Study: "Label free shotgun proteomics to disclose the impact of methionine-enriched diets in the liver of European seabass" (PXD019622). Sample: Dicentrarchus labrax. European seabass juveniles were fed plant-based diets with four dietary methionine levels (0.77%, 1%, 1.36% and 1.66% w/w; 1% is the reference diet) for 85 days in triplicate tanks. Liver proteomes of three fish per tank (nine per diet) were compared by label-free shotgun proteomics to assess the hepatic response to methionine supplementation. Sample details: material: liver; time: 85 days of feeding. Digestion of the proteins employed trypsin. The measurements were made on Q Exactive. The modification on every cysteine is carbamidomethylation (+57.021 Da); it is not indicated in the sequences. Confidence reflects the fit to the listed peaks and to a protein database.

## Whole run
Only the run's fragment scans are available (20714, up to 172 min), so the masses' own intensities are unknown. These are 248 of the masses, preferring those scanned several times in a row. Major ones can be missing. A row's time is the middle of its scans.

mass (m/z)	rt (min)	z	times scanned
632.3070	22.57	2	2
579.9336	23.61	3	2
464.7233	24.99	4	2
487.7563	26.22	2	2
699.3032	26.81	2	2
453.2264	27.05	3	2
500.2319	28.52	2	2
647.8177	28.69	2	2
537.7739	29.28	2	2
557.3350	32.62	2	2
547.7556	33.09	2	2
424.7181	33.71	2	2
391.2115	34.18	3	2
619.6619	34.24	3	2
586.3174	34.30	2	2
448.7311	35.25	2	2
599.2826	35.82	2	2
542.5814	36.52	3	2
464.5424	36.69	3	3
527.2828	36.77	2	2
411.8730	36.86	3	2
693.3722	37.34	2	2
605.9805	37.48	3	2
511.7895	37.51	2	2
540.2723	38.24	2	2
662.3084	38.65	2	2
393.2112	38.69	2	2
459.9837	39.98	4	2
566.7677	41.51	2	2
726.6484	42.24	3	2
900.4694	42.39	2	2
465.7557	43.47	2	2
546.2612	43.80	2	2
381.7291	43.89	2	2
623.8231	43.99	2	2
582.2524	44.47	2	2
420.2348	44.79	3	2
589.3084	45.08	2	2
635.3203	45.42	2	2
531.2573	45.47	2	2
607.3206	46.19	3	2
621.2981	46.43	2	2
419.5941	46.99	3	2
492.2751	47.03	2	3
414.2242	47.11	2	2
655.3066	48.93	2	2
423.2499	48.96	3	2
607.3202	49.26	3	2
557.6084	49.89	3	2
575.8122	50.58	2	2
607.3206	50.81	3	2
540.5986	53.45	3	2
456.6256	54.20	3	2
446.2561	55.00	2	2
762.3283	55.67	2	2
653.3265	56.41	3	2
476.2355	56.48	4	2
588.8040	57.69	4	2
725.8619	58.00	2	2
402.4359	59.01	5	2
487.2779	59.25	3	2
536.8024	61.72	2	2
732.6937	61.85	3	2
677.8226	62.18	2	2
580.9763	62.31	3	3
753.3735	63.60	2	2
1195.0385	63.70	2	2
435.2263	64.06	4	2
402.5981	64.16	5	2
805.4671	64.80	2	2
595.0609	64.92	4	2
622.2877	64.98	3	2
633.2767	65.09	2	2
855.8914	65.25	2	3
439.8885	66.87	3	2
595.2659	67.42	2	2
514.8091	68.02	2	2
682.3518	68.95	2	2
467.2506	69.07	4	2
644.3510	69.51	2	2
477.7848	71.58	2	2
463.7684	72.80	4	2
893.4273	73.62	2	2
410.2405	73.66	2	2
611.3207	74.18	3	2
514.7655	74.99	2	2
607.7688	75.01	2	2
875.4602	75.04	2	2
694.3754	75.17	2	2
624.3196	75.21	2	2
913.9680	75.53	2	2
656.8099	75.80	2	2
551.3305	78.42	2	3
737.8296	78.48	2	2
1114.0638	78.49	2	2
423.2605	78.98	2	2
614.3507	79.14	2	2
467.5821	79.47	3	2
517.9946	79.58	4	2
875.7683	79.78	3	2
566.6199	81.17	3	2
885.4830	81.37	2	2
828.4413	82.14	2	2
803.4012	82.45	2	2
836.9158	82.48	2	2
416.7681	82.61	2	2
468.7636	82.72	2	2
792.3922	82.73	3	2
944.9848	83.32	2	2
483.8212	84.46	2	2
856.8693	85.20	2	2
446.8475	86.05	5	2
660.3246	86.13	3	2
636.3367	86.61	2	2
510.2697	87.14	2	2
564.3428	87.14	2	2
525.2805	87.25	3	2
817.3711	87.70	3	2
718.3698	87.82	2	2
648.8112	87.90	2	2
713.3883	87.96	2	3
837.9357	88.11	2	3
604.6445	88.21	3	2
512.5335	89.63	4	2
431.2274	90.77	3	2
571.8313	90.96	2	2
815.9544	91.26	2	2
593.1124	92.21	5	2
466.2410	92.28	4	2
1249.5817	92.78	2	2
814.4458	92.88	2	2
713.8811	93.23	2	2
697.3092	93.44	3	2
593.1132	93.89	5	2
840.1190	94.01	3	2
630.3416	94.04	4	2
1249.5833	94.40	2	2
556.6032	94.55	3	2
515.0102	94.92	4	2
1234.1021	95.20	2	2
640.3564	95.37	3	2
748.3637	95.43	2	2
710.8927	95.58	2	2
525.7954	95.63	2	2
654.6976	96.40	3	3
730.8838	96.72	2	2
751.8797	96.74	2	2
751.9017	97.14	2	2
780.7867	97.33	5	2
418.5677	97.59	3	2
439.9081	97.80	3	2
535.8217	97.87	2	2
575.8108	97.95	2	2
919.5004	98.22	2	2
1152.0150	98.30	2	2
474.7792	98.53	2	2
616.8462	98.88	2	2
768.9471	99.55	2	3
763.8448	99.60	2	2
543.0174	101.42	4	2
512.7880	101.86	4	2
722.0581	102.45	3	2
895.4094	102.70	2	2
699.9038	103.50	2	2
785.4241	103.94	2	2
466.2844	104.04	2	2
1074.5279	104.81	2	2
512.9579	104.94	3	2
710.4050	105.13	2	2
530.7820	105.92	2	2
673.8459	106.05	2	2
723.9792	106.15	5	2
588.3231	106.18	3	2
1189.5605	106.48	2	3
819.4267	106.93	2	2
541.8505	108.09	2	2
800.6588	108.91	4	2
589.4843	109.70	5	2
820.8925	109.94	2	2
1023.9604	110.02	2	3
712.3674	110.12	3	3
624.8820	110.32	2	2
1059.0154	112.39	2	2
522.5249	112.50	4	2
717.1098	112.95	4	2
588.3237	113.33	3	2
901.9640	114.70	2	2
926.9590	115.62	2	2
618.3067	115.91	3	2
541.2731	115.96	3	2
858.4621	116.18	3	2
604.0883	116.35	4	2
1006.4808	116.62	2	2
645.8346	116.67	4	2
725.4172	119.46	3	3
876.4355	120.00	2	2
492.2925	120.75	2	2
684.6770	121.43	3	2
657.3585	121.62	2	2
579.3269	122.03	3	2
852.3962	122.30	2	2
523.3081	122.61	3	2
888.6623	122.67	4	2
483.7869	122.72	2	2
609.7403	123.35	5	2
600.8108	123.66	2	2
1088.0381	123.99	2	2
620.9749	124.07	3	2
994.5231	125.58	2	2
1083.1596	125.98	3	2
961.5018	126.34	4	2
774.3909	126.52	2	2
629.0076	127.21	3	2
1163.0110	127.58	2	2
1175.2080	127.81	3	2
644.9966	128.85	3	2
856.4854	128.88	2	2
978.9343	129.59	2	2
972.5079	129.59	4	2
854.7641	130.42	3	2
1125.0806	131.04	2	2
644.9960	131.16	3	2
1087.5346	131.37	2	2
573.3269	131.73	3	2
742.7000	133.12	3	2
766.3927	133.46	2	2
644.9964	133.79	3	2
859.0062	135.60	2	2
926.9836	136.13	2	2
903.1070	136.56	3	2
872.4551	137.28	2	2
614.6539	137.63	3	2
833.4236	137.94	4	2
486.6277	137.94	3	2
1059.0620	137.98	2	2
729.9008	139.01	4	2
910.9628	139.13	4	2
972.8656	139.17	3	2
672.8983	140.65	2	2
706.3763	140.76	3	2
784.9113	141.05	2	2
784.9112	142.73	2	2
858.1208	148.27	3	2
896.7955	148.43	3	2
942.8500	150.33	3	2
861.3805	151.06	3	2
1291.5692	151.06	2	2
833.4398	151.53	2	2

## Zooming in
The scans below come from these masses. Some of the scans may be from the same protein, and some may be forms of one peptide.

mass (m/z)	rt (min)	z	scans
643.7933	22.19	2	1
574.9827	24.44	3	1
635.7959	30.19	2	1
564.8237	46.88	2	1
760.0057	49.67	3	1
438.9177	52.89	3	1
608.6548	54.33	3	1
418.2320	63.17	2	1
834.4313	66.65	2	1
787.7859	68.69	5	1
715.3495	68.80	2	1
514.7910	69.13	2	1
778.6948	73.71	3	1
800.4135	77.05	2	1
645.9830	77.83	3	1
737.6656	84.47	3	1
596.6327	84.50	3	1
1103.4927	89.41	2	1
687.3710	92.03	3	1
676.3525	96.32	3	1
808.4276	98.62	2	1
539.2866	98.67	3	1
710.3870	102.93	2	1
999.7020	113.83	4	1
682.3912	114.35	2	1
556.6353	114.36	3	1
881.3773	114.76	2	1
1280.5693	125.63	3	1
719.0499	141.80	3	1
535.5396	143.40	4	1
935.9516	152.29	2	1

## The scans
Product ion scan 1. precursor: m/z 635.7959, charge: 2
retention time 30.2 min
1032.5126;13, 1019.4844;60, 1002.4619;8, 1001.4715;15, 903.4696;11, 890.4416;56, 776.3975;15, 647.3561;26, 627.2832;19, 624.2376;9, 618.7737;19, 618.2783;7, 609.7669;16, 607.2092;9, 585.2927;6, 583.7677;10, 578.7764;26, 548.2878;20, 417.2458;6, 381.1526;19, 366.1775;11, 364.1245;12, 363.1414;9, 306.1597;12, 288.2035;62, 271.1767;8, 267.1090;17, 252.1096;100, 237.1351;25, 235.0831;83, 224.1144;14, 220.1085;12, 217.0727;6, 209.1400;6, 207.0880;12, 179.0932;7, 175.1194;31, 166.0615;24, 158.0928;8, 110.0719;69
Best match: NHENEVMELR, probability 99%
Peak labels: y1+ at 175.1194 | y2+ at 288.2035 | y3+ at 417.2458 | y4+ at 548.2878 | y5+ at 647.3561 | y6+ at 776.3975 | y7+ at 890.4416 | y8+ at 1019.4844 | y9++ at 578.7764 | b2+ at 252.1096 | b3+ at 381.1526 | b5+ at 624.2376 | y1-NH3+ at 158.0928 | y2-NH3+ at 271.1767 | y8-H2O+ at 1001.4715 | y8-NH3+ at 1002.4619 | b2-NH3+ at 235.0831 | b3-H2O+ at 363.1414 | b3-NH3+ at 364.1245 | b5-NH3+ at 607.2092 | a2+ at 224.1144 | prec-NH3++ at 627.2832 | int HE at 267.1090 | imm. H at 110.0719

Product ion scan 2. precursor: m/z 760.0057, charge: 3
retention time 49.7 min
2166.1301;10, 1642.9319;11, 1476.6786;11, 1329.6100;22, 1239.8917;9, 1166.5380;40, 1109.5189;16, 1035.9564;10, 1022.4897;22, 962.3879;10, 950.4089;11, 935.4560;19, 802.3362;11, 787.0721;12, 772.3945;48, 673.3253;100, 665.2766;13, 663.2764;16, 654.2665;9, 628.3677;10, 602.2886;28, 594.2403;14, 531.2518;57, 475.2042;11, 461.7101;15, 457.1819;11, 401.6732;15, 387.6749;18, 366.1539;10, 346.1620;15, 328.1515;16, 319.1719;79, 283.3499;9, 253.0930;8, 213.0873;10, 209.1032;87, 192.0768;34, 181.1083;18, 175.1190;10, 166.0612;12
Best match: AHHDFGHFYGSSYVAAPDGSR, probability 99%
Peak labels: y1+ at 175.1190 | y3+ at 319.1719 | y5+ at 531.2518 | y6+ at 602.2886 | y7+ at 673.3253 | y8+ at 772.3945 | y9+ at 935.4560 | y10+ at 1022.4897 | y11+ at 1109.5189 | y12+ at 1166.5380 | y13+ at 1329.6100 | y14+ at 1476.6786 | b2+ at 209.1032 | b3+ at 346.1620 | b6+ at 665.2766 | b7+ at 802.3362 | b7++ at 401.6732 | b8++ at 475.2042 | b3-H2O+ at 328.1515 | b12-H2O++ at 663.2764 | a2+ at 181.1083 | int PD at 213.0873 | int HD at 253.0930 | int HDFG at 457.1819

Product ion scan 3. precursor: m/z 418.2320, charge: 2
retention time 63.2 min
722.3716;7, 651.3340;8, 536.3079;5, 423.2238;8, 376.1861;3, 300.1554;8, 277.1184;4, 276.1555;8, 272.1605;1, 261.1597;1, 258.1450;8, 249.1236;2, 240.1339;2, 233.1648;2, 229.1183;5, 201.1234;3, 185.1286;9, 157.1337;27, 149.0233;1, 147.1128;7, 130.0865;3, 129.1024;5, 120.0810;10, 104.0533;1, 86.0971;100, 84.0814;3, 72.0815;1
Best match: LADLFEK, probability 99%
Peak labels: y1+ at 147.1128 | y2+ at 276.1555 | y3+ at 423.2238 | y4+ at 536.3079 | y5+ at 651.3340 | y6+ at 722.3716 | b2+ at 185.1286 | b3+ at 300.1554 | y1-H2O+ at 129.1024 | y1-NH3+ at 130.0865 | y2-H2O+ at 258.1450 | a2+ at 157.1337 | a3+ at 272.1605 | int DL-CO at 201.1234 | int DL at 229.1183 | int LF-CO at 233.1648 | int FE-CO at 249.1236 | int LF at 261.1597 | int FE at 277.1184 | int DLF at 376.1861 | imm. K-NH3 at 84.0814 | imm. L/I at 86.0971 | imm. F at 120.0810

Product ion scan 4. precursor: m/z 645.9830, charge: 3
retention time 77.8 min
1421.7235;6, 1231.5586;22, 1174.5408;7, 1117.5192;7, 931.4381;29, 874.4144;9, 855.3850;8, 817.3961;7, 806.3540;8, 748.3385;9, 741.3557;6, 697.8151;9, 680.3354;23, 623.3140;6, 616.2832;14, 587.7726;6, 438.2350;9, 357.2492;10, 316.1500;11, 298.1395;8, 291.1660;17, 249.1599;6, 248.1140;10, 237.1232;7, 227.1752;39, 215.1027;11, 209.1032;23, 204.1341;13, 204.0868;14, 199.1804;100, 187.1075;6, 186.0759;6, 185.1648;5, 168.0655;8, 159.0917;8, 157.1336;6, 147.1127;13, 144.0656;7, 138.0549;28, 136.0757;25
Best match: IIVDTYGGWGGHGGGAFSGK, probability 99%
Peak labels: y1+ at 147.1127 | y2+ at 204.1341 | y3+ at 291.1660 | y4+ at 438.2350 | y7+ at 623.3140 | y8+ at 680.3354 | y9+ at 817.3961 | y10+ at 874.4144 | y11+ at 931.4381 | y12+ at 1117.5192 | y13+ at 1174.5408 | y13++ at 587.7726 | y14+ at 1231.5586 | y14++ at 616.2832 | y15++ at 697.8151 | y16++ at 748.3385 | y18++ at 855.3850 | b2+ at 227.1752 | y2-NH3+ at 187.1075 | a2+ at 199.1804 | int VD at 215.1027 | int VDT-H2O at 298.1395 | int VDT at 316.1500 | imm. Y at 136.0757 | imm. W at 159.0917

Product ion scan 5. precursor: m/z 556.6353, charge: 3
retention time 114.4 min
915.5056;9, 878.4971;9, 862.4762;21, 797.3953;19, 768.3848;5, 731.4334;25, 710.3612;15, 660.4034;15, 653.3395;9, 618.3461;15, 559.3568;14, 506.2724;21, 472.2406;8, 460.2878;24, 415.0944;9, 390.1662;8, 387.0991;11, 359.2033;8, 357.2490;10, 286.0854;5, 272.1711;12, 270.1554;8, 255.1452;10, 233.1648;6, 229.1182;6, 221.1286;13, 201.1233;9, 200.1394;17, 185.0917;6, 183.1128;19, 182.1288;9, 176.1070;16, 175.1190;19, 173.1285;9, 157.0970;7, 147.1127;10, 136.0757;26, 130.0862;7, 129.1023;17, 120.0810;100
Best match: SPEYLSLFIDDKLK, probability 90%
Peak labels: y1+ at 147.1127 | y5+ at 618.3461 | y6+ at 731.4334 | y7+ at 878.4971 | b2+ at 185.0917 | y1-H2O+ at 129.1023 | y1-NH3+ at 130.0862 | a2+ at 157.0970 | int PEY at 390.1662 | int IDDK at 472.2406 | imm. F at 120.0810 | imm. Y at 136.0757

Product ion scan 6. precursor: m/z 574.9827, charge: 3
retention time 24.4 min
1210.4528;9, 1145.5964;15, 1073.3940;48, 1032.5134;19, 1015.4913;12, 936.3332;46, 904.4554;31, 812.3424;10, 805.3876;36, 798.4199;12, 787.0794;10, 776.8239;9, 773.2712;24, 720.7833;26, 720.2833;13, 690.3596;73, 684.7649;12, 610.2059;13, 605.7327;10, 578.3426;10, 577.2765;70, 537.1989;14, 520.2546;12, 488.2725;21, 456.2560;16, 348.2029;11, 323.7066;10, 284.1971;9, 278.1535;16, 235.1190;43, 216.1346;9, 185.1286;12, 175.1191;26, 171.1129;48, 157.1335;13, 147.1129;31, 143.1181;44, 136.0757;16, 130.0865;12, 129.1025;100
Best match: KSKPHIQVDIGGGQMK, probability 99%
Peak labels: y1+ at 147.1129 | y2+ at 278.1535 | y5+ at 520.2546 | y6+ at 577.2765 | y7+ at 690.3596 | y8+ at 805.3876 | y9+ at 904.4554 | y10+ at 1032.5134 | y11+ at 1145.5964 | b2+ at 216.1346 | b5+ at 578.3426 | y1-H2O+ at 129.1025 | y1-NH3+ at 130.0865 | y10-NH3+ at 1015.4913 | int PHI at 348.2029

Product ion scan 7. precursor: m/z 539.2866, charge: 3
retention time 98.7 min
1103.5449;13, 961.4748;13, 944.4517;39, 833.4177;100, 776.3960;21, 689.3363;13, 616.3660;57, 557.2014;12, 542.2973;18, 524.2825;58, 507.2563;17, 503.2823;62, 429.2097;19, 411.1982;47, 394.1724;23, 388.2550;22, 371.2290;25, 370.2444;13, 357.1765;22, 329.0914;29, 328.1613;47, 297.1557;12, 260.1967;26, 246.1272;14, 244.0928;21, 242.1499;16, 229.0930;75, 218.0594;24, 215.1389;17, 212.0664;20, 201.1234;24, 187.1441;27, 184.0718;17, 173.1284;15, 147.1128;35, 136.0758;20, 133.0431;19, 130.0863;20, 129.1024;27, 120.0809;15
Best match: NNVTLLQGCIDQLK, probability 99%
Peak labels: y1+ at 147.1128 | y2+ at 260.1967 | y3+ at 388.2550 | y4+ at 503.2823 | y5+ at 616.3660 | y6+ at 776.3960 | y7+ at 833.4177 | y8+ at 961.4748 | b2+ at 229.0930 | b3+ at 328.1613 | b4+ at 429.2097 | b5+ at 542.2973 | y1-H2O+ at 129.1024 | y1-NH3+ at 130.0863 | y3-H2O+ at 370.2444 | y3-NH3+ at 371.2290 | y8-NH3+ at 944.4517 | b2-NH3+ at 212.0664 | b4-H2O+ at 411.1982 | b5-H2O+ at 524.2825 | int VT-CO at 173.1284 | int TL-CO at 187.1441 | int VT at 201.1234 | int TL at 215.1389 | int GC at 218.0594 | int LQ at 242.1499 | int DQ at 244.0928 | int IDQ at 357.1765 | imm. C(cam) at 133.0431

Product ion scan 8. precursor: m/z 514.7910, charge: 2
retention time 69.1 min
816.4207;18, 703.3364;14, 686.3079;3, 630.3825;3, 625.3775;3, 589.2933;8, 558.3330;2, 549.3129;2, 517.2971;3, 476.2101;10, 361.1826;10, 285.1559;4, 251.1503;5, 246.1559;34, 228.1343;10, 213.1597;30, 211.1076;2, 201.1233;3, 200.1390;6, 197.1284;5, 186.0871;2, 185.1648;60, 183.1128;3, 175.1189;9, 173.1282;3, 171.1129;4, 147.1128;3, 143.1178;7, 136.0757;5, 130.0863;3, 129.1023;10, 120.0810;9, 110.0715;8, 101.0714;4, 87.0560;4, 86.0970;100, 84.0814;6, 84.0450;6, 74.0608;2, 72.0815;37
Best match: LVLNIDN[Deamidated]AR, probability 99%
Peak labels: y1+ at 175.1189 | y2+ at 246.1559 | y3+ at 361.1826 | y4+ at 476.2101 | y5+ at 589.2933 | y6+ at 703.3364 | y7+ at 816.4207 | b2+ at 213.1597 | y6-NH3+ at 686.3079 | a2+ at 185.1648 | int LN-CO at 200.1390 | int LN at 228.1343 | imm. V at 72.0815 | imm. L/I at 86.0970 | imm. N at 87.0560

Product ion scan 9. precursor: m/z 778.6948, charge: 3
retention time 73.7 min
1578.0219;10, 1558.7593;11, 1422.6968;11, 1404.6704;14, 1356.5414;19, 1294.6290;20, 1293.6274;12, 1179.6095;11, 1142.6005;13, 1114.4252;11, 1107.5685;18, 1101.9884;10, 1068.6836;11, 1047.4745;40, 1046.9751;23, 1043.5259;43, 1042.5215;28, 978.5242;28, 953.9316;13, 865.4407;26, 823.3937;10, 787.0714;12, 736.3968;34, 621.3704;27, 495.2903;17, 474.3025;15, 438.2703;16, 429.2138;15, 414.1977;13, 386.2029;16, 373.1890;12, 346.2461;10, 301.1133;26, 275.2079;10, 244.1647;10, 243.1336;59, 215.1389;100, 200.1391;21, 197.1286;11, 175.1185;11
Best match: IEWMESHQDAELEDFQAKK, probability 99%
Peak labels: y2+ at 275.2079 | y3+ at 346.2461 | y4+ at 474.3025 | y5+ at 621.3704 | y6+ at 736.3968 | y7+ at 865.4407 | y8+ at 978.5242 | y9+ at 1107.5685 | y11+ at 1293.6274 | y13+ at 1558.7593 | y14++ at 823.3937 | b2+ at 243.1336 | b3+ at 429.2138 | b11+ at 1356.5414 | y12-NH3+ at 1404.6704 | y18-H2O++ at 1101.9884 | a2+ at 215.1389 | int AK at 200.1391

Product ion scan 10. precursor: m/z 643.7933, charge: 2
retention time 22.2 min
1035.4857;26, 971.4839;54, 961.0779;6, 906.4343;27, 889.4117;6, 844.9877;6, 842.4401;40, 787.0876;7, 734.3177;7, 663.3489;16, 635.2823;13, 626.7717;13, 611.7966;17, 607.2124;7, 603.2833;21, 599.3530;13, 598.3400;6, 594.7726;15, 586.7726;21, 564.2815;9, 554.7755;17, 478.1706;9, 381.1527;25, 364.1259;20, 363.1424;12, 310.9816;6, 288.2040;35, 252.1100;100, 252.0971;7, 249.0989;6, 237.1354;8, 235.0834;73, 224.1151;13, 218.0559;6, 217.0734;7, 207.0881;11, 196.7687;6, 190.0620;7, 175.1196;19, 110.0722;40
Compared with scan 1, this peptide measures about 15.99 Da heavier. The peaks in common include that scan's b2+, b3+, y1+ and y2+. Shifted by that mass, divided by the ion's charge: that scan's y4+ to 564.2815, y5+ to 663.3489, y7+ to 906.4343, y8+ to 1035.4857, y9++ to 586.7726.
Best match: NHENEVM[Oxidation]ELR, probability 99%
Peak labels: y1+ at 175.1196 | y2+ at 288.2040 | y4+ at 564.2815 | y5+ at 663.3489 | y7+ at 906.4343 | y8+ at 1035.4857 | y9++ at 586.7726 | b2+ at 252.1100 | b3+ at 381.1527 | y5-CH4SO+ at 599.3530 | y7-CH4SO+ at 842.4401 | y7-NH3+ at 889.4117 | y8-CH4SO+ at 971.4839 | y9-CH4SO++ at 554.7755 | b2-NH3+ at 235.0834 | b3-H2O+ at 363.1424 | b3-NH3+ at 364.1259 | b4-NH3+ at 478.1706 | b5-NH3+ at 607.2124 | a2+ at 224.1151 | prec-CH4SO++ at 611.7966 | prec-NH3++ at 635.2823 | imm. H at 110.0722

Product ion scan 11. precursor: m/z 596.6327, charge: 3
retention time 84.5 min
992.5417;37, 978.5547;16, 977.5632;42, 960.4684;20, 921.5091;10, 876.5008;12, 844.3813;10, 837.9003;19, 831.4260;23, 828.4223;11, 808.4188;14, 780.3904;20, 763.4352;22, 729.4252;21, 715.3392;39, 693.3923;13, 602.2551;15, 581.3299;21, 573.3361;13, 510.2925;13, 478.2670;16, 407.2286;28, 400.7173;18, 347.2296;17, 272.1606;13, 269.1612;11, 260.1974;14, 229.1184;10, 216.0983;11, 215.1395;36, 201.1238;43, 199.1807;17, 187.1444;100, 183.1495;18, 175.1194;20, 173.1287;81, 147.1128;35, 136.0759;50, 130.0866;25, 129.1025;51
Best match: IDSRNELESYAYSLK, probability 99%
Peak labels: y1+ at 147.1128 | y2+ at 260.1974 | y3+ at 347.2296 | y4+ at 510.2925 | y5+ at 581.3299 | y7+ at 831.4260 | y8+ at 960.4684 | y13++ at 780.3904 | y14++ at 837.9003 | b2+ at 229.1184 | b6+ at 715.3392 | b7+ at 828.4223 | y1-H2O+ at 129.1025 | y1-NH3+ at 130.0866 | a2+ at 201.1238 | imm. Y at 136.0759

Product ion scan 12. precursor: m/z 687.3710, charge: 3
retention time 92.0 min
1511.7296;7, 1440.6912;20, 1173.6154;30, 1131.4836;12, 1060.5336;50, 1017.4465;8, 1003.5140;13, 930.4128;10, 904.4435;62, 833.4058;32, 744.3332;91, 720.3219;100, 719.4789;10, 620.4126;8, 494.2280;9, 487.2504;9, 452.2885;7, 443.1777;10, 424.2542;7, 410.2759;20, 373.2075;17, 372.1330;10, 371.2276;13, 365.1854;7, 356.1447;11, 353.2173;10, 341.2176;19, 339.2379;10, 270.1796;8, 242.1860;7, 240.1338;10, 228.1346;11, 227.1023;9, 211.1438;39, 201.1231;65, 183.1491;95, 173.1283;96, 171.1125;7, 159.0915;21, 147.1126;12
Best match: unidentified

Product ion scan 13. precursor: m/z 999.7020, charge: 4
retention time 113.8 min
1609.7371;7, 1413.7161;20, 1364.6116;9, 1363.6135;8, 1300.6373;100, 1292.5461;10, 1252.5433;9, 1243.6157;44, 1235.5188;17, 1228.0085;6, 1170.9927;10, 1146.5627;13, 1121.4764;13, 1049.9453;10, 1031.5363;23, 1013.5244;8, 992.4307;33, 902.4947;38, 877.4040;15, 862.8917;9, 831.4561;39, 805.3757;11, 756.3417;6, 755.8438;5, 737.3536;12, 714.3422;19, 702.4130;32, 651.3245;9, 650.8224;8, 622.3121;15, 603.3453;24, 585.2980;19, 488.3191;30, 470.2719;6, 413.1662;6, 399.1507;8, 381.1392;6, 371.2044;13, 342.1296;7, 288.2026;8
Best match: RVDVDEYDENKFVDEEDGGENQLGPDEAEVDSLIR, probability 99%
Peak labels: y2+ at 288.2026 | y4+ at 488.3191 | y5+ at 603.3453 | y6+ at 702.4130 | y7+ at 831.4561 | y8+ at 902.4947 | y9+ at 1031.5363 | y10+ at 1146.5627 | y11+ at 1243.6157 | y11++ at 622.3121 | y12+ at 1300.6373 | y12++ at 650.8224 | y13+ at 1413.7161 | b3+ at 371.2044 | b4+ at 470.2719 | b5+ at 585.2980 | b6+ at 714.3422 | b7+ at 877.4040 | b8+ at 992.4307 | b9+ at 1121.4764 | b10+ at 1235.5188 | b11+ at 1363.6135 | b12++ at 755.8438 | b13+ at 1609.7371 | b13++ at 805.3757 | b14++ at 862.8917 | b20++ at 1170.9927 | b21++ at 1228.0085 | y9-H2O+ at 1013.5244 | int PDE at 342.1296 | int GPDE at 399.1507 | int PDEA at 413.1662 | y12++ M+1 at 651.3245 | b12++ M+1 at 756.3417 | b11+ M+1 at 1364.6116

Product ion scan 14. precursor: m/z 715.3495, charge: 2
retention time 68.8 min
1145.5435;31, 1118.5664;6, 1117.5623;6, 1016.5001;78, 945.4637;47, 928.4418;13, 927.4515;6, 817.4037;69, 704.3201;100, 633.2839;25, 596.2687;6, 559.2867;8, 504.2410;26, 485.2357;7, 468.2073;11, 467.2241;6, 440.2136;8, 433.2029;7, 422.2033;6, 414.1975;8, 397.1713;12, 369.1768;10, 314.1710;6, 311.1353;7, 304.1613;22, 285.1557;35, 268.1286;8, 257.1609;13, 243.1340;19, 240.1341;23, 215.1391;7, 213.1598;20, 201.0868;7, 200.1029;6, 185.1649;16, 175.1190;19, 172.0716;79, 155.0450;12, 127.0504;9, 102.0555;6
Best match: GNLEAQIAEAEER, probability 99%
Peak labels: y1+ at 175.1190 | y2+ at 304.1613 | y3+ at 433.2029 | y4+ at 504.2410 | y5+ at 633.2839 | y6+ at 704.3201 | y7+ at 817.4037 | y8+ at 945.4637 | y9+ at 1016.5001 | y10+ at 1145.5435 | b2+ at 172.0716 | b3+ at 285.1557 | b4+ at 414.1975 | b5+ at 485.2357 | y8-H2O+ at 927.4515 | y8-NH3+ at 928.4418 | b2-NH3+ at 155.0450 | b3-NH3+ at 268.1286 | b4-NH3+ at 397.1713 | b5-H2O+ at 467.2241 | b5-NH3+ at 468.2073 | b6-NH3+ at 596.2687 | a3+ at 257.1609 | int AQ at 200.1029 | int EA at 201.0868 | int LE-CO at 215.1391 | int LE at 243.1340 | int LEA at 314.1710 | imm. E at 102.0555

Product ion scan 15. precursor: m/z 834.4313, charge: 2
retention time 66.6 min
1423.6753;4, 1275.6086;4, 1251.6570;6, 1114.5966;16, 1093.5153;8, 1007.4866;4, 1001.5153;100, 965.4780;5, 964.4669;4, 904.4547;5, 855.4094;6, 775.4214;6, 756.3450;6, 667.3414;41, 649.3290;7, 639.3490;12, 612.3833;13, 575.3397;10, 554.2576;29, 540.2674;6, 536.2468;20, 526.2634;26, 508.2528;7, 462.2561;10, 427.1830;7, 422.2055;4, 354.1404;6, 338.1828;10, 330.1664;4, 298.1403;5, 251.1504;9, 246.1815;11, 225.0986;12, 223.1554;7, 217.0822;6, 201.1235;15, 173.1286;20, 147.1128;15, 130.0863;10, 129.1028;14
Best match: SLESHLPEAELSEVK, probability 99%
Peak labels: y1+ at 147.1128 | y2+ at 246.1815 | y4+ at 462.2561 | y5+ at 575.3397 | y7+ at 775.4214 | y8+ at 904.4547 | y9+ at 1001.5153 | y10+ at 1114.5966 | y11+ at 1251.6570 | b2+ at 201.1235 | b3+ at 330.1664 | b5+ at 554.2576 | b6+ at 667.3414 | b9+ at 964.4669 | b10+ at 1093.5153 | y1-H2O+ at 129.1028 | y1-NH3+ at 130.0863 | b5-H2O+ at 536.2468 | b6-H2O+ at 649.3290 | a2+ at 173.1286 | a5+ at 526.2634 | a6+ at 639.3490 | int ES at 217.0822 | int HL-CO at 223.1554 | int SH at 225.0986 | int HL at 251.1504 | int PEA at 298.1403 | int SHL at 338.1828 | int ESH at 354.1404 | int PEAE at 427.1830 | int PEAEL at 540.2674

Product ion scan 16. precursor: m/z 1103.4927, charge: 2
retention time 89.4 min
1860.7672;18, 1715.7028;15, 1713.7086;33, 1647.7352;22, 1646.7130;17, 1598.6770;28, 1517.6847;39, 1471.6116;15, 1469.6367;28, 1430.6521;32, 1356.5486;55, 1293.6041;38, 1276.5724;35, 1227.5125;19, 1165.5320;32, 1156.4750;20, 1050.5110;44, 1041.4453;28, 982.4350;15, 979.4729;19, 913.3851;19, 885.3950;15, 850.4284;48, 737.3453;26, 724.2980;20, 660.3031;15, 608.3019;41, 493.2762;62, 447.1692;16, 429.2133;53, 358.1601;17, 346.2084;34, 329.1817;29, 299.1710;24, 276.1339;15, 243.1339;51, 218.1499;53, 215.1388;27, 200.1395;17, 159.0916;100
Relative to scan 9, the neutral mass is about 128.09 Da lighter. The peaks in common include that scan's b2+, b3+ and b11+. Moved by the same mass: scan 9's y3+ to 218.1499 (y2+ here), y4+ to 346.2084 (y3+ here), y5+ to 493.2762 (y4+ here), y6+ to 608.3019 (y5+ here), y7+ to 737.3453 (y6+ here).
Best match: IEWMESHQDAELEDFQAK, probability 99%
Peak labels: y2+ at 218.1499 | y3+ at 346.2084 | y4+ at 493.2762 | y5+ at 608.3019 | y6+ at 737.3453 | y7+ at 850.4284 | y8+ at 979.4729 | y9+ at 1050.5110 | y10+ at 1165.5320 | y11+ at 1293.6041 | y12+ at 1430.6521 | y13+ at 1517.6847 | y16++ at 982.4350 | b2+ at 243.1339 | b3+ at 429.2133 | b7+ at 913.3851 | b8+ at 1041.4453 | b9+ at 1156.4750 | b10+ at 1227.5125 | b11+ at 1356.5486 | b12+ at 1469.6367 | b13+ at 1598.6770 | b14+ at 1713.7086 | b15+ at 1860.7672 | y2-H2O+ at 200.1395 | y3-NH3+ at 329.1817 | y11-NH3+ at 1276.5724 | a2+ at 215.1388 | a7+ at 885.3950 | int FQ at 276.1339 | int LED at 358.1601 | int EWM at 447.1692 | imm. W at 159.0916

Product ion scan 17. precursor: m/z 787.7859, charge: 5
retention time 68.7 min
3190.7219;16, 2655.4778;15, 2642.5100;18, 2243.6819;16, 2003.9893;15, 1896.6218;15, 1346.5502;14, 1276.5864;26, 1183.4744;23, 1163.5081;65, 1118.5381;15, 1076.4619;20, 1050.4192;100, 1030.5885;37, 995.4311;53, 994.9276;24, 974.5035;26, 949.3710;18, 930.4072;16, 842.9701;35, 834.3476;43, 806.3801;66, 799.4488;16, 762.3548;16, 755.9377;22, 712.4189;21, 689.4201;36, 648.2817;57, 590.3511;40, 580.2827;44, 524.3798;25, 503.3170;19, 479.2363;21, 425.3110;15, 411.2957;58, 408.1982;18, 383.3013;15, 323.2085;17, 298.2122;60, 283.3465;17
Best match: HQAAATPEPPQKDDDEEEYVSSSPPKAPMIVSGVVTK, probability 90%
Peak labels: y5+ at 503.3170 | y6+ at 590.3511 | y7+ at 689.4201 | y10+ at 1030.5885 | y14++ at 712.4189 | y15++ at 755.9377 | y16++ at 799.4488 | y17++ at 842.9701 | b4+ at 408.1982 | b5+ at 479.2363 | b6+ at 580.2827 | b8+ at 806.3801 | b17++ at 930.4072 | b18++ at 994.9276 | b19++ at 1076.4619 | int PPK at 323.2085 | b18++ M+1 at 995.4311

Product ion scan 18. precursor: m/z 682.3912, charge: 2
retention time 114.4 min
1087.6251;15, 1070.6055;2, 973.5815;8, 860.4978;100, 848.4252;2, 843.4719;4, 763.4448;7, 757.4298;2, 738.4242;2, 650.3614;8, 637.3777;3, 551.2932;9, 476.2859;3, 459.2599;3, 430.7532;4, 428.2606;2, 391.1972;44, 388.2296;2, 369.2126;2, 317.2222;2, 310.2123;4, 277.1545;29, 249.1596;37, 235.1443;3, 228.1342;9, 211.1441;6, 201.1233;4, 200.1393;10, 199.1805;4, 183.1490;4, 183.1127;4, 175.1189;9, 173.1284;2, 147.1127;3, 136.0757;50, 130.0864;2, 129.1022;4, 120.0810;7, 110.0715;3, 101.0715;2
Best match: YLNLPLVYNVR, probability 99%
Peak labels: y1+ at 175.1189 | y3+ at 388.2296 | y4+ at 551.2932 | y5+ at 650.3614 | y6+ at 763.4448 | y7+ at 860.4978 | y7++ at 430.7532 | y8+ at 973.5815 | y9+ at 1087.6251 | b2+ at 277.1545 | b3+ at 391.1972 | y7-NH3+ at 843.4719 | y9-NH3+ at 1070.6055 | a2+ at 249.1596 | int LP-CO at 183.1490 | int LN-CO at 200.1393 | int LP at 211.1441 | int LN at 228.1342 | int PLV at 310.2123 | imm. Y at 136.0757

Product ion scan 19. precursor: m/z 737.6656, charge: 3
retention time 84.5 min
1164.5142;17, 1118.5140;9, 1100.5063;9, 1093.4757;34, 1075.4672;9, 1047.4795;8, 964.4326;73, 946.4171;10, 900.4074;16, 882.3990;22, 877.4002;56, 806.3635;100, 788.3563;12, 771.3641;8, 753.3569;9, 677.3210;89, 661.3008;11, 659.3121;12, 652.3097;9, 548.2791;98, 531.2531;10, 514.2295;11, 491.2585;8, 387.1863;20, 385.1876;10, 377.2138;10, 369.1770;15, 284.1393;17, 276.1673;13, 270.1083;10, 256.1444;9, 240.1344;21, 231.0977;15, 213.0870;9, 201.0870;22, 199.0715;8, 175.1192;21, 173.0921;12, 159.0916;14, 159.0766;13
Best match: EKEPWTEFAESAEEGNTTR, probability 99%
Peak labels: y1+ at 175.1192 | y2+ at 276.1673 | y3+ at 377.2138 | y4+ at 491.2585 | y5+ at 548.2791 | y6+ at 677.3210 | y7+ at 806.3635 | y8+ at 877.4002 | y9+ at 964.4326 | y10+ at 1093.4757 | y11+ at 1164.5142 | b3+ at 387.1863 | b6+ at 771.3641 | b7+ at 900.4074 | b8+ at 1047.4795 | b9+ at 1118.5140 | y5-NH3+ at 531.2531 | y6-H2O+ at 659.3121 | y7-H2O+ at 788.3563 | y9-H2O+ at 946.4171 | y10-H2O+ at 1075.4672 | b2-H2O+ at 240.1344 | b3-H2O+ at 369.1770 | b5-H2O+ at 652.3097 | b6-H2O+ at 753.3569 | b7-H2O+ at 882.3990 | b9-H2O+ at 1100.5063 | int SA at 159.0766 | int AE-CO at 173.0921 | int AE at 201.0870 | int TE-H2O at 213.0870 | int TE at 231.0977 | int PW-CO at 256.1444 | int PW at 284.1393 | int PWT at 385.1876 | int EPWT at 514.2295 | int PWTEF at 661.3008 | imm. W at 159.0916

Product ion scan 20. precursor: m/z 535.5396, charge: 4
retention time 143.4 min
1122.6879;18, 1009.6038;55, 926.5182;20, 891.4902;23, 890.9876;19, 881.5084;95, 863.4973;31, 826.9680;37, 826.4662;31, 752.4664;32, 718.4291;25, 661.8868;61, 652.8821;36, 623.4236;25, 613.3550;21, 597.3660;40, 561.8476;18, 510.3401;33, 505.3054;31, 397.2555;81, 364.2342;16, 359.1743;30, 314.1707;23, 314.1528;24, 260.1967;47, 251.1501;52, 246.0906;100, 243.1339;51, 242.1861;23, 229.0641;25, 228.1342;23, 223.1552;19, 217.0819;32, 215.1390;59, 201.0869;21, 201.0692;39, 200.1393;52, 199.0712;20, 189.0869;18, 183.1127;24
Best match: MNLESEIEALKEELIHLK, probability 99%
Peak labels: y2+ at 260.1967 | y3+ at 397.2555 | y4+ at 510.3401 | y5+ at 623.4236 | y6+ at 752.4664 | y7+ at 881.5084 | y8+ at 1009.6038 | y8++ at 505.3054 | y9+ at 1122.6879 | y9++ at 561.8476 | y10++ at 597.3660 | y11++ at 661.8868 | y12++ at 718.4291 | y14++ at 826.4662 | y15++ at 890.9876 | b2+ at 246.0906 | b3+ at 359.1743 | y2-H2O+ at 242.1861 | y7-H2O+ at 863.4973 | y11-H2O++ at 652.8821 | b2-NH3+ at 229.0641 | int ES-CO at 189.0869 | int ES-H2O at 199.0712 | int NL-CO at 200.1393 | int EA at 201.0869 | int LE-CO at 215.1390 | int ES at 217.0819 | int IH-CO at 223.1552 | int NL at 228.1342 | int LE at 243.1339 | int IH at 251.1501 | int IEA at 314.1707 | int LIH at 364.2342 | y14++ M+1 at 826.9680 | y15++ M+1 at 891.4902

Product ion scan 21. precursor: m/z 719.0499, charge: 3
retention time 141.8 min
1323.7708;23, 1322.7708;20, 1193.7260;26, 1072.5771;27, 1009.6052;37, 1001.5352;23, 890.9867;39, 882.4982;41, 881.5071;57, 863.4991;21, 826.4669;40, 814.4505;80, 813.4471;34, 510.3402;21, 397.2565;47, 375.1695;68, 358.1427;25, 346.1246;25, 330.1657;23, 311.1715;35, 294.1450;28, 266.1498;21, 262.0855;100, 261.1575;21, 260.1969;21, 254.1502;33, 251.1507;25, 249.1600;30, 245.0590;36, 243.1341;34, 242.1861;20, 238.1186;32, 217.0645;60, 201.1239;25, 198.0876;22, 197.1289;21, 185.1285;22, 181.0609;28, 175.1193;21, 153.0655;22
Compared with scan 20, this peptide measures about 16.00 Da heavier. Recurring here: that scan's y2+, y3+, y4+, y7+, y8+, y14++ and y15++. Moved by the same mass: scan 20's b2+ to 262.0855, b3+ to 375.1695.
Best match: M[Oxidation]NLESEIEALKEELIHLK, probability 99%
Peak labels: y2+ at 260.1969 | y3+ at 397.2565 | y4+ at 510.3402 | y7+ at 881.5071 | y8+ at 1009.6052 | y10+ at 1193.7260 | y11+ at 1322.7708 | y14++ at 826.4669 | y15++ at 890.9867 | b2+ at 262.0855 | b3+ at 375.1695 | y2-H2O+ at 242.1861 | y7-H2O+ at 863.4991 | b2-CH4SO+ at 198.0876 | b2-NH3+ at 245.0590 | b3-CH4SO+ at 311.1715 | b3-NH3+ at 358.1427 | int AL at 185.1285 | int LE at 243.1341 | int IH at 251.1507 | int LES at 330.1657 | int ESE at 346.1246 | y11+ M+1 at 1323.7708

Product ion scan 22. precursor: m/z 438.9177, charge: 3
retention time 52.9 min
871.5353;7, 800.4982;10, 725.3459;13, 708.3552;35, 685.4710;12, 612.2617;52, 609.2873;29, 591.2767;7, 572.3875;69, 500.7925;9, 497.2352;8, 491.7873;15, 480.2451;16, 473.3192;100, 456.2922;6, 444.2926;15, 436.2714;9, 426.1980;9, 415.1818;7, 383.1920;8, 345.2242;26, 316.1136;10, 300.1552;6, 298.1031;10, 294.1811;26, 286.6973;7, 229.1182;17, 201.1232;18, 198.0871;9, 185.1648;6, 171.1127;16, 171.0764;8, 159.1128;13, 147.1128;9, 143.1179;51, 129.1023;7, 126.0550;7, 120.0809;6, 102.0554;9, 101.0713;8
Best match: QSVEADIVGLRK, probability 99%
Peak labels: y1+ at 147.1128 | y4+ at 473.3192 | y5+ at 572.3875 | y5++ at 286.6973 | y6+ at 685.4710 | y7+ at 800.4982 | y8+ at 871.5353 | y8++ at 436.2714 | y9++ at 500.7925 | y1-H2O+ at 129.1023 | y4-NH3+ at 456.2922 | y9-H2O++ at 491.7873 | b2-H2O+ at 198.0871 | b4-H2O+ at 426.1980 | b5-H2O+ at 497.2352 | b6-H2O+ at 612.2617 | b7-H2O+ at 725.3459 | a1+ at 101.0713 | int GL-CO at 143.1179 | int GL at 171.1127 | int VE-CO at 201.1232 | int VE at 229.1182 | int EAD-H2O at 298.1031 | int VEA at 300.1552 | int EAD at 316.1136 | int VEAD at 415.1818 | imm. E at 102.0554

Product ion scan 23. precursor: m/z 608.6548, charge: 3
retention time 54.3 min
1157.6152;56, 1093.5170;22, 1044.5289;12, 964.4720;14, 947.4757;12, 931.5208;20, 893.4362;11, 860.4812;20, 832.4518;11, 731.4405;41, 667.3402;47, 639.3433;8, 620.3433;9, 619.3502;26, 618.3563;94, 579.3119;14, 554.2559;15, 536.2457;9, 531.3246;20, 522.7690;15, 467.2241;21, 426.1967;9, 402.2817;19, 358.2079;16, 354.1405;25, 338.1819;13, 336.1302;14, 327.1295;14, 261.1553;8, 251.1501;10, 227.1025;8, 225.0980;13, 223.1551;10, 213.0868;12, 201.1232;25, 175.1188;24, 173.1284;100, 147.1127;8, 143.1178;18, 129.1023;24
Against scan 15, the neutral mass is about 156.09 Da heavier. Recurring here: scan 15's b2+, b5+, b6+, b9+ and b10+. Moved by the same mass: that scan's y2+ to 402.2817 (y3+ here), y4+ to 618.3563 (y5+ here), y5+ to 731.4405 (y6+ here), y7+ to 931.5208 (y8+ here), y9+ to 1157.6152 (y10+ here).
Best match: SLESHLPEAELSEVKR, probability 99%
Peak labels: y1+ at 175.1188 | y3+ at 402.2817 | y4+ at 531.3246 | y5+ at 618.3563 | y6+ at 731.4405 | y7+ at 860.4812 | y8+ at 931.5208 | y10+ at 1157.6152 | y10++ at 579.3119 | b2+ at 201.1232 | b5+ at 554.2559 | b6+ at 667.3402 | b8+ at 893.4362 | b9+ at 964.4720 | b10+ at 1093.5170 | b5-H2O+ at 536.2457 | a2+ at 173.1284 | a6+ at 639.3433 | int HL-CO at 223.1551 | int SH at 225.0980 | int PE at 227.1025 | int HL at 251.1501 | int ESH-H2O at 336.1302 | int SHL at 338.1819 | int ESH at 354.1405 | int LESH at 467.2241

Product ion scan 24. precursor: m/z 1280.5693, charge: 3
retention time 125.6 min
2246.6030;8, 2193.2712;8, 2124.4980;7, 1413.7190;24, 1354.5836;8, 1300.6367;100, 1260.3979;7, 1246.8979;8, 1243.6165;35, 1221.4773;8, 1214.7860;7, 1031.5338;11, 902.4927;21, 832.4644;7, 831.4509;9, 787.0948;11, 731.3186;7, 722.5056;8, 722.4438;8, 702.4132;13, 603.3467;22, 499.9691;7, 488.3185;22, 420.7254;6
Relative to scan 13, this peptide measures about 156.09 Da lighter. The peaks in common include scan 13's y5+, y6+, y7+, y8+, y9+, y11+, y12+ and y13+.
Best match: VDVDEYDENKFVDEEDGGENQLGPDEAEVDSLIR, probability 90%
Peak labels: y4+ at 488.3185 | y5+ at 603.3467 | y6+ at 702.4132 | y7+ at 831.4509 | y8+ at 902.4927 | y9+ at 1031.5338 | y11+ at 1243.6165 | y12+ at 1300.6367 | y13+ at 1413.7190 | b11+ at 1354.5836

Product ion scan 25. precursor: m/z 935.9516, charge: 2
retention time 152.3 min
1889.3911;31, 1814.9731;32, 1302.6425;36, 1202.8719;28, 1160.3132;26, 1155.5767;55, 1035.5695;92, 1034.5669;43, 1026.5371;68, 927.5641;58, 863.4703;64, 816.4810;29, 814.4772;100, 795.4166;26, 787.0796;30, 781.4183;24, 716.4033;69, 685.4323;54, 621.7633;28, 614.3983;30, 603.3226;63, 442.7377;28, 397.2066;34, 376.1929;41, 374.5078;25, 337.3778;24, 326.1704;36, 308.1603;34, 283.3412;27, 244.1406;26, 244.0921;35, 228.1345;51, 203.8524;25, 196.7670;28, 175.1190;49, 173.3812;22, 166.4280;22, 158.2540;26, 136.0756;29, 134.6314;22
Best match: [Gln->pyro-Glu]-QTIAGDFEYFLNLNSR, probability 99%
Peak labels: y1+ at 175.1190 | y3+ at 376.1929 | y5+ at 603.3226 | y6+ at 716.4033 | y7+ at 863.4703 | y8+ at 1026.5371 | y9+ at 1155.5767 | y10+ at 1302.6425 | b3+ at 326.1704 | b4+ at 397.2066 | y2-H2O+ at 244.1406 | b3-H2O+ at 308.1603 | int AGD at 244.0921 | imm. Y at 136.0756

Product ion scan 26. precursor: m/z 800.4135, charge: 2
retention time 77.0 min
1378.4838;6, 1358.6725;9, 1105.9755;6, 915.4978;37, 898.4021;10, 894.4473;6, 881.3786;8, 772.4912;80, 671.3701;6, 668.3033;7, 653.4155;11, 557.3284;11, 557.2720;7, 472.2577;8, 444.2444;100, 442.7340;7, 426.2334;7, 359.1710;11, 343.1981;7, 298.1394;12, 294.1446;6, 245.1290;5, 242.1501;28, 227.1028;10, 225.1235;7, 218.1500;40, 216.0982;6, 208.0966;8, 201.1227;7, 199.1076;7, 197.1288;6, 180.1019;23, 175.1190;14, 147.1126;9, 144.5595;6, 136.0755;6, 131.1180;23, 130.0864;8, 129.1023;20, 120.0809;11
Best match: LQTNNNPFNIPEAK, probability 99%
Peak labels: y1+ at 147.1126 | y2+ at 218.1500 | y4+ at 444.2444 | y5+ at 557.3284 | y6+ at 671.3701 | y8+ at 915.4978 | y12+ at 1358.6725 | b2+ at 242.1501 | b3+ at 343.1981 | y1-H2O+ at 129.1023 | y1-NH3+ at 130.0864 | y2-NH3+ at 201.1227 | y4-H2O+ at 426.2334 | b2-NH3+ at 225.1235 | b6-NH3+ at 668.3033 | int PE-CO at 199.1076 | int TN at 216.0982 | int PE at 227.1028 | int PF at 245.1290 | int PEA at 298.1394 | int NPF at 359.1710 | int PFNI at 472.2577 | imm. F at 120.0809

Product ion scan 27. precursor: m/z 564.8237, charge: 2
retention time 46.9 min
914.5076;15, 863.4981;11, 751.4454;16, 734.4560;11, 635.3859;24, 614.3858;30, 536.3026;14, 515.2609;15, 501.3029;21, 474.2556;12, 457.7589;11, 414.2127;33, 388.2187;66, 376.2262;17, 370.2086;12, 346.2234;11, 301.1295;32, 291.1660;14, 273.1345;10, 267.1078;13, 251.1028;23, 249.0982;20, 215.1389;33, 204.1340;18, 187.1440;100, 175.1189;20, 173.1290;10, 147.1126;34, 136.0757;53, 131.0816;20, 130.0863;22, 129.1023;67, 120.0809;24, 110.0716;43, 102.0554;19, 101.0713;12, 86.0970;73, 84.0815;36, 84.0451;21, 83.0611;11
Best match: TIYHLLPSGK, probability 99%
Peak labels: y1+ at 147.1126 | y2+ at 204.1340 | y3+ at 291.1660 | y4+ at 388.2187 | y5+ at 501.3029 | y6+ at 614.3858 | y7+ at 751.4454 | y7++ at 376.2262 | y8+ at 914.5076 | y8++ at 457.7589 | b2+ at 215.1389 | b4+ at 515.2609 | y1-H2O+ at 129.1023 | y1-NH3+ at 130.0863 | y4-H2O+ at 370.2086 | a2+ at 187.1440 | int YH-CO at 273.1345 | int YH at 301.1295 | int IYH at 414.2127 | imm. K-NH3 at 84.0815 | imm. L/I at 86.0970 | imm. H at 110.0716 | imm. Y at 136.0757

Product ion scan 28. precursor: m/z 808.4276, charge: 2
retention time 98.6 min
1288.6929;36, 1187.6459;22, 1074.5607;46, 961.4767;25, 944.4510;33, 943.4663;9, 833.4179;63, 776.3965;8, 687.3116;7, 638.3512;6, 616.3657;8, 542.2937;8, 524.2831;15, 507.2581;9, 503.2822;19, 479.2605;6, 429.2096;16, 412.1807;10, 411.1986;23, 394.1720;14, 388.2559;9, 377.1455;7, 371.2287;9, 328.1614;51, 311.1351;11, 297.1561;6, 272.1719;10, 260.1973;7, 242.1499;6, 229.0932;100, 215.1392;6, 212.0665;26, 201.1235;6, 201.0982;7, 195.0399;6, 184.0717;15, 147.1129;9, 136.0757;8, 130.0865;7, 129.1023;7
The same neutral mass as scan 7, in a different charge state and at about the same time. The peaks in common include scan 7's y1+, y2+, y3+, y4+, y5+, y6+, y7+ and y8+.
Best match: NNVTLLQGCIDQLK, probability 99%
Peak labels: y1+ at 147.1129 | y2+ at 260.1973 | y3+ at 388.2559 | y4+ at 503.2822 | y5+ at 616.3657 | y6+ at 776.3965 | y7+ at 833.4179 | y8+ at 961.4767 | y9+ at 1074.5607 | y10+ at 1187.6459 | y11+ at 1288.6929 | b2+ at 229.0932 | b3+ at 328.1614 | b4+ at 429.2096 | b5+ at 542.2937 | y1-H2O+ at 129.1023 | y1-NH3+ at 130.0865 | y3-NH3+ at 371.2287 | y8-H2O+ at 943.4663 | y8-NH3+ at 944.4510 | b2-NH3+ at 212.0665 | b3-NH3+ at 311.1351 | b4-H2O+ at 411.1986 | b4-NH3+ at 412.1807 | b5-H2O+ at 524.2831 | b6-NH3+ at 638.3512 | a2+ at 201.0982 | int VT at 201.1235 | int TL at 215.1392 | int LQ at 242.1499

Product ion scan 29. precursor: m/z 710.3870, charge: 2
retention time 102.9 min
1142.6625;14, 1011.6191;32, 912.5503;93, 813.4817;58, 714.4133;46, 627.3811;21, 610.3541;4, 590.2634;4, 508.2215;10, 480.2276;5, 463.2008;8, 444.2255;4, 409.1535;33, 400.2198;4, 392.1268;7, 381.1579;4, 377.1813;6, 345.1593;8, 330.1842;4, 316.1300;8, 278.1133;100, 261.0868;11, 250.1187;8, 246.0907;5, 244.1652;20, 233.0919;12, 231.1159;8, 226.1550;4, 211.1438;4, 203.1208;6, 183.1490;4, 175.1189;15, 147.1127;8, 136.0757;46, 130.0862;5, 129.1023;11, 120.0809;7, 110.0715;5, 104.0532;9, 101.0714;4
Best match: YNMVVVSPILER, probability 99%
Peak labels: y1+ at 175.1189 | y5+ at 627.3811 | y6+ at 714.4133 | y7+ at 813.4817 | y8+ at 912.5503 | y9+ at 1011.6191 | y10+ at 1142.6625 | b2+ at 278.1133 | b3+ at 409.1535 | b4+ at 508.2215 | y3-NH3+ at 400.2198 | y5-NH3+ at 610.3541 | b2-NH3+ at 261.0868 | b3-NH3+ at 392.1268 | b5-NH3+ at 590.2634 | a2+ at 250.1187 | a3+ at 381.1579 | a4+ at 480.2276 | int PI-CO at 183.1490 | int MV-CO at 203.1208 | int PI at 211.1438 | int MV at 231.1159 | int NM at 246.0907 | int MVV at 330.1842 | int NMV at 345.1593 | int NMVV at 444.2255 | imm. M at 104.0532 | imm. Y at 136.0757

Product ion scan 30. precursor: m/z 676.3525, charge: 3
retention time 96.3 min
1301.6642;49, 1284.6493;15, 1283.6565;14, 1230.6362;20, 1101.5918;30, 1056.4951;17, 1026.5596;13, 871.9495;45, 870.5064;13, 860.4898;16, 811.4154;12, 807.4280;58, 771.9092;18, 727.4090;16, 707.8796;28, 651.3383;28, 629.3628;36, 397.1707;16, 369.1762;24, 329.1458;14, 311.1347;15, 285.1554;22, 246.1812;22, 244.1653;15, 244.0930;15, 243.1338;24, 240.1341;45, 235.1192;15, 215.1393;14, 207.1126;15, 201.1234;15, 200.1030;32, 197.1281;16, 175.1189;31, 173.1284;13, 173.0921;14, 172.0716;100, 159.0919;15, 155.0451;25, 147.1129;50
Compared with scan 14, the neutral mass is about 597.35 Da heavier. Shared peaks include scan 14's b2+ and b3+. Moved by the same mass: scan 14's y4+ to 1101.5918 (y10+ here), y5+ to 1230.6362 (y11+ here), y6+ to 1301.6642 (y12+ here).
Best match: GNLEAQIAEAEERGELAVK, probability 99%
Peak labels: y1+ at 147.1129 | y2+ at 246.1812 | y10+ at 1101.5918 | y11+ at 1230.6362 | y12+ at 1301.6642 | y12++ at 651.3383 | y13++ at 707.8796 | y14++ at 771.9092 | y15++ at 807.4280 | y16++ at 871.9495 | b2+ at 172.0716 | b3+ at 285.1554 | y12-H2O+ at 1283.6565 | y12-NH3+ at 1284.6493 | b2-NH3+ at 155.0451 | b4-NH3+ at 397.1707 | int AQ at 200.1030 | int LE-CO at 215.1393 | int LE at 243.1338 | int EAQ-H2O at 311.1347 | int EAQ at 329.1458

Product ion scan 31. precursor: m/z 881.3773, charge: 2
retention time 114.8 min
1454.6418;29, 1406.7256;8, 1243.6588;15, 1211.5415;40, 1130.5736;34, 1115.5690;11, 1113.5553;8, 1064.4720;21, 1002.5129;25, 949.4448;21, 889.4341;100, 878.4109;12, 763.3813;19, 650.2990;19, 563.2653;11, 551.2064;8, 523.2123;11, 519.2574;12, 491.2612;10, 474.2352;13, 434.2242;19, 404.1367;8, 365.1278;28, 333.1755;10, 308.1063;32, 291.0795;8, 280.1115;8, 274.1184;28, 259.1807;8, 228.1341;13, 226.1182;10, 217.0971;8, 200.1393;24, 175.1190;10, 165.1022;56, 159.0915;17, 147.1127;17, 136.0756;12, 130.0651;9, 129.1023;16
Best match: unknown

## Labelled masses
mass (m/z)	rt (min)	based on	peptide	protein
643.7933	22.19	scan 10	NHENEVM[Oxidation]ELR	Keratin 18a, tandem duplicate 1 (A0A8P4KAR8) (or a close relative)
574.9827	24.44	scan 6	KSKPHIQVDIGGGQMK	hspa5
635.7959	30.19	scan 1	NHENEVMELR	Keratin 18a, tandem duplicate 1 (A0A8P4KAR8) (or a close relative)
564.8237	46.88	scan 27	TIYHLLPSGK	S-adenosylmethionine synthase (A0A8C4HQQ8)
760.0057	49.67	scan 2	AHHDFGHFYGSSYVAAPDGSR	upb1
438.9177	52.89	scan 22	QSVEADIVGLRK	Keratin 18a, tandem duplicate 1 (A0A8P4KAR8) (or a close relative)
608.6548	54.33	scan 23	SLESHLPEAELSEVKR	upb1
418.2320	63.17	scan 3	LADLFEK	Sorting nexin 5 (A0A8C4DFI5)
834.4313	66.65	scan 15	SLESHLPEAELSEVK	upb1
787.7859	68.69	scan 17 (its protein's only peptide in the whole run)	HQAAATPEPPQKDDDEEEYVSSSPPKAPMIVSGVVTK	DAP1 (rests on one peptide)
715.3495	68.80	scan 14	GNLEAQIAEAEER	krt5 (or a close relative)
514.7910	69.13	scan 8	LVLNIDN[Deamidated]AR	Keratin 18a, tandem duplicate 1 (A0A8P4KAR8) (or a close relative)
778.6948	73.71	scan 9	IEWMESHQDAELEDFQAKK	hspa5
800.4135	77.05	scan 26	LQTNNNPFNIPEAK	V-rel avian reticuloendotheliosis viral oncogene homolog A (A0A8P4KK93)
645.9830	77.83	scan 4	IIVDTYGGWGGHGGGAFSGK	S-adenosylmethionine synthase (A0A8C4HQQ8)
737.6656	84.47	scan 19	EKEPWTEFAESAEEGNTTR	upb1
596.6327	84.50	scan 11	IDSRNELESYAYSLK	hspa5
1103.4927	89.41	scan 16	IEWMESHQDAELEDFQAK	hspa5
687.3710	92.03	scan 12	no label	-
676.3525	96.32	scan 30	GNLEAQIAEAEERGELAVK	krt5 (or a close relative)
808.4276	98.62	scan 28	NNVTLLQGCIDQLK	Sorting nexin 5 (A0A8C4DFI5)
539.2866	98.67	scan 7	NNVTLLQGCIDQLK	Sorting nexin 5 (A0A8C4DFI5)
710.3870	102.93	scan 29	YNMVVVSPILER	upb1
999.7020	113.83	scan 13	RVDVDEYDENKFVDEEDGGENQLGPDEAEVDSLIR	Actin-related protein 2/3 complex subunit 5 (A0A8C4D8L2)
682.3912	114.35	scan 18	YLNLPLVYNVR	UDP-glucuronosyltransferase (A0A8P4KL29)
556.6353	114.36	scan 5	SPEYLSLFIDDKLK	cul3b
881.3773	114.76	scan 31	no label	-
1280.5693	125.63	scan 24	VDVDEYDENKFVDEEDGGENQLGPDEAEVDSLIR	Actin-related protein 2/3 complex subunit 5 (A0A8C4D8L2)
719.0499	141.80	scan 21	M[Oxidation]NLESEIEALKEELIHLK	Keratin 18a, tandem duplicate 1 (A0A8P4KAR8) (or a close relative)
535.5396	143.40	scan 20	MNLESEIEALKEELIHLK	Keratin 18a, tandem duplicate 1 (A0A8P4KAR8) (or a close relative)
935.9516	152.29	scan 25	[Gln->pyro-Glu]-QTIAGDFEYFLNLNSR	cul3b

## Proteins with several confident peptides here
- Scans 1, 8, 10, 20, 21 and 22: 4 peptides of Keratin 18a, tandem duplicate 1 (LOC127377292, A0A8P4KAR8). These scans cover residues 156-164, 182-193, 203-220 and 222-231 of its 433 residues.
- Scans 2, 15, 19, 23 and 29: 5 peptides of Beta-ureidopropionase (upb1, A0A8C4EA78). These scans cover residues 12-27, 131-149, 158-169 and 305-325 of its 383 residues.
- Scans 3, 7 and 28: 2 peptides of Sorting nexin 5 (A0A8C4DFI5). These scans cover residues 322-328 and 442-455 of its 457 residues.
- Scans 4 and 27: 2 peptides of S-adenosylmethionine synthase (A0A8C4HQQ8). These scans cover residues 242-251 and 268-287 of its 397 residues.
- Scans 5 and 25: 2 peptides of Cullin family profile domain-containing protein (cul3b, A0A8P4GNB2). These scans cover residues 367-396 of its 777 residues.
- Scans 6, 9, 11 and 16: 4 peptides of Endoplasmic reticulum chaperone BIP (hspa5, A0A8C4DJ82). These scans cover residues 124-139, 560-574 and 603-621 of its 657 residues.
- Scans 13 and 24: 2 peptides of Actin-related protein 2/3 complex subunit 5 (A0A8C4D8L2). These scans cover residues 12-46 of its 153 residues.
- Scans 14 and 30: 2 peptides of Keratin 5 (krt5, A0A8C4GPA9). These scans cover residues 363-381 of its 469 residues.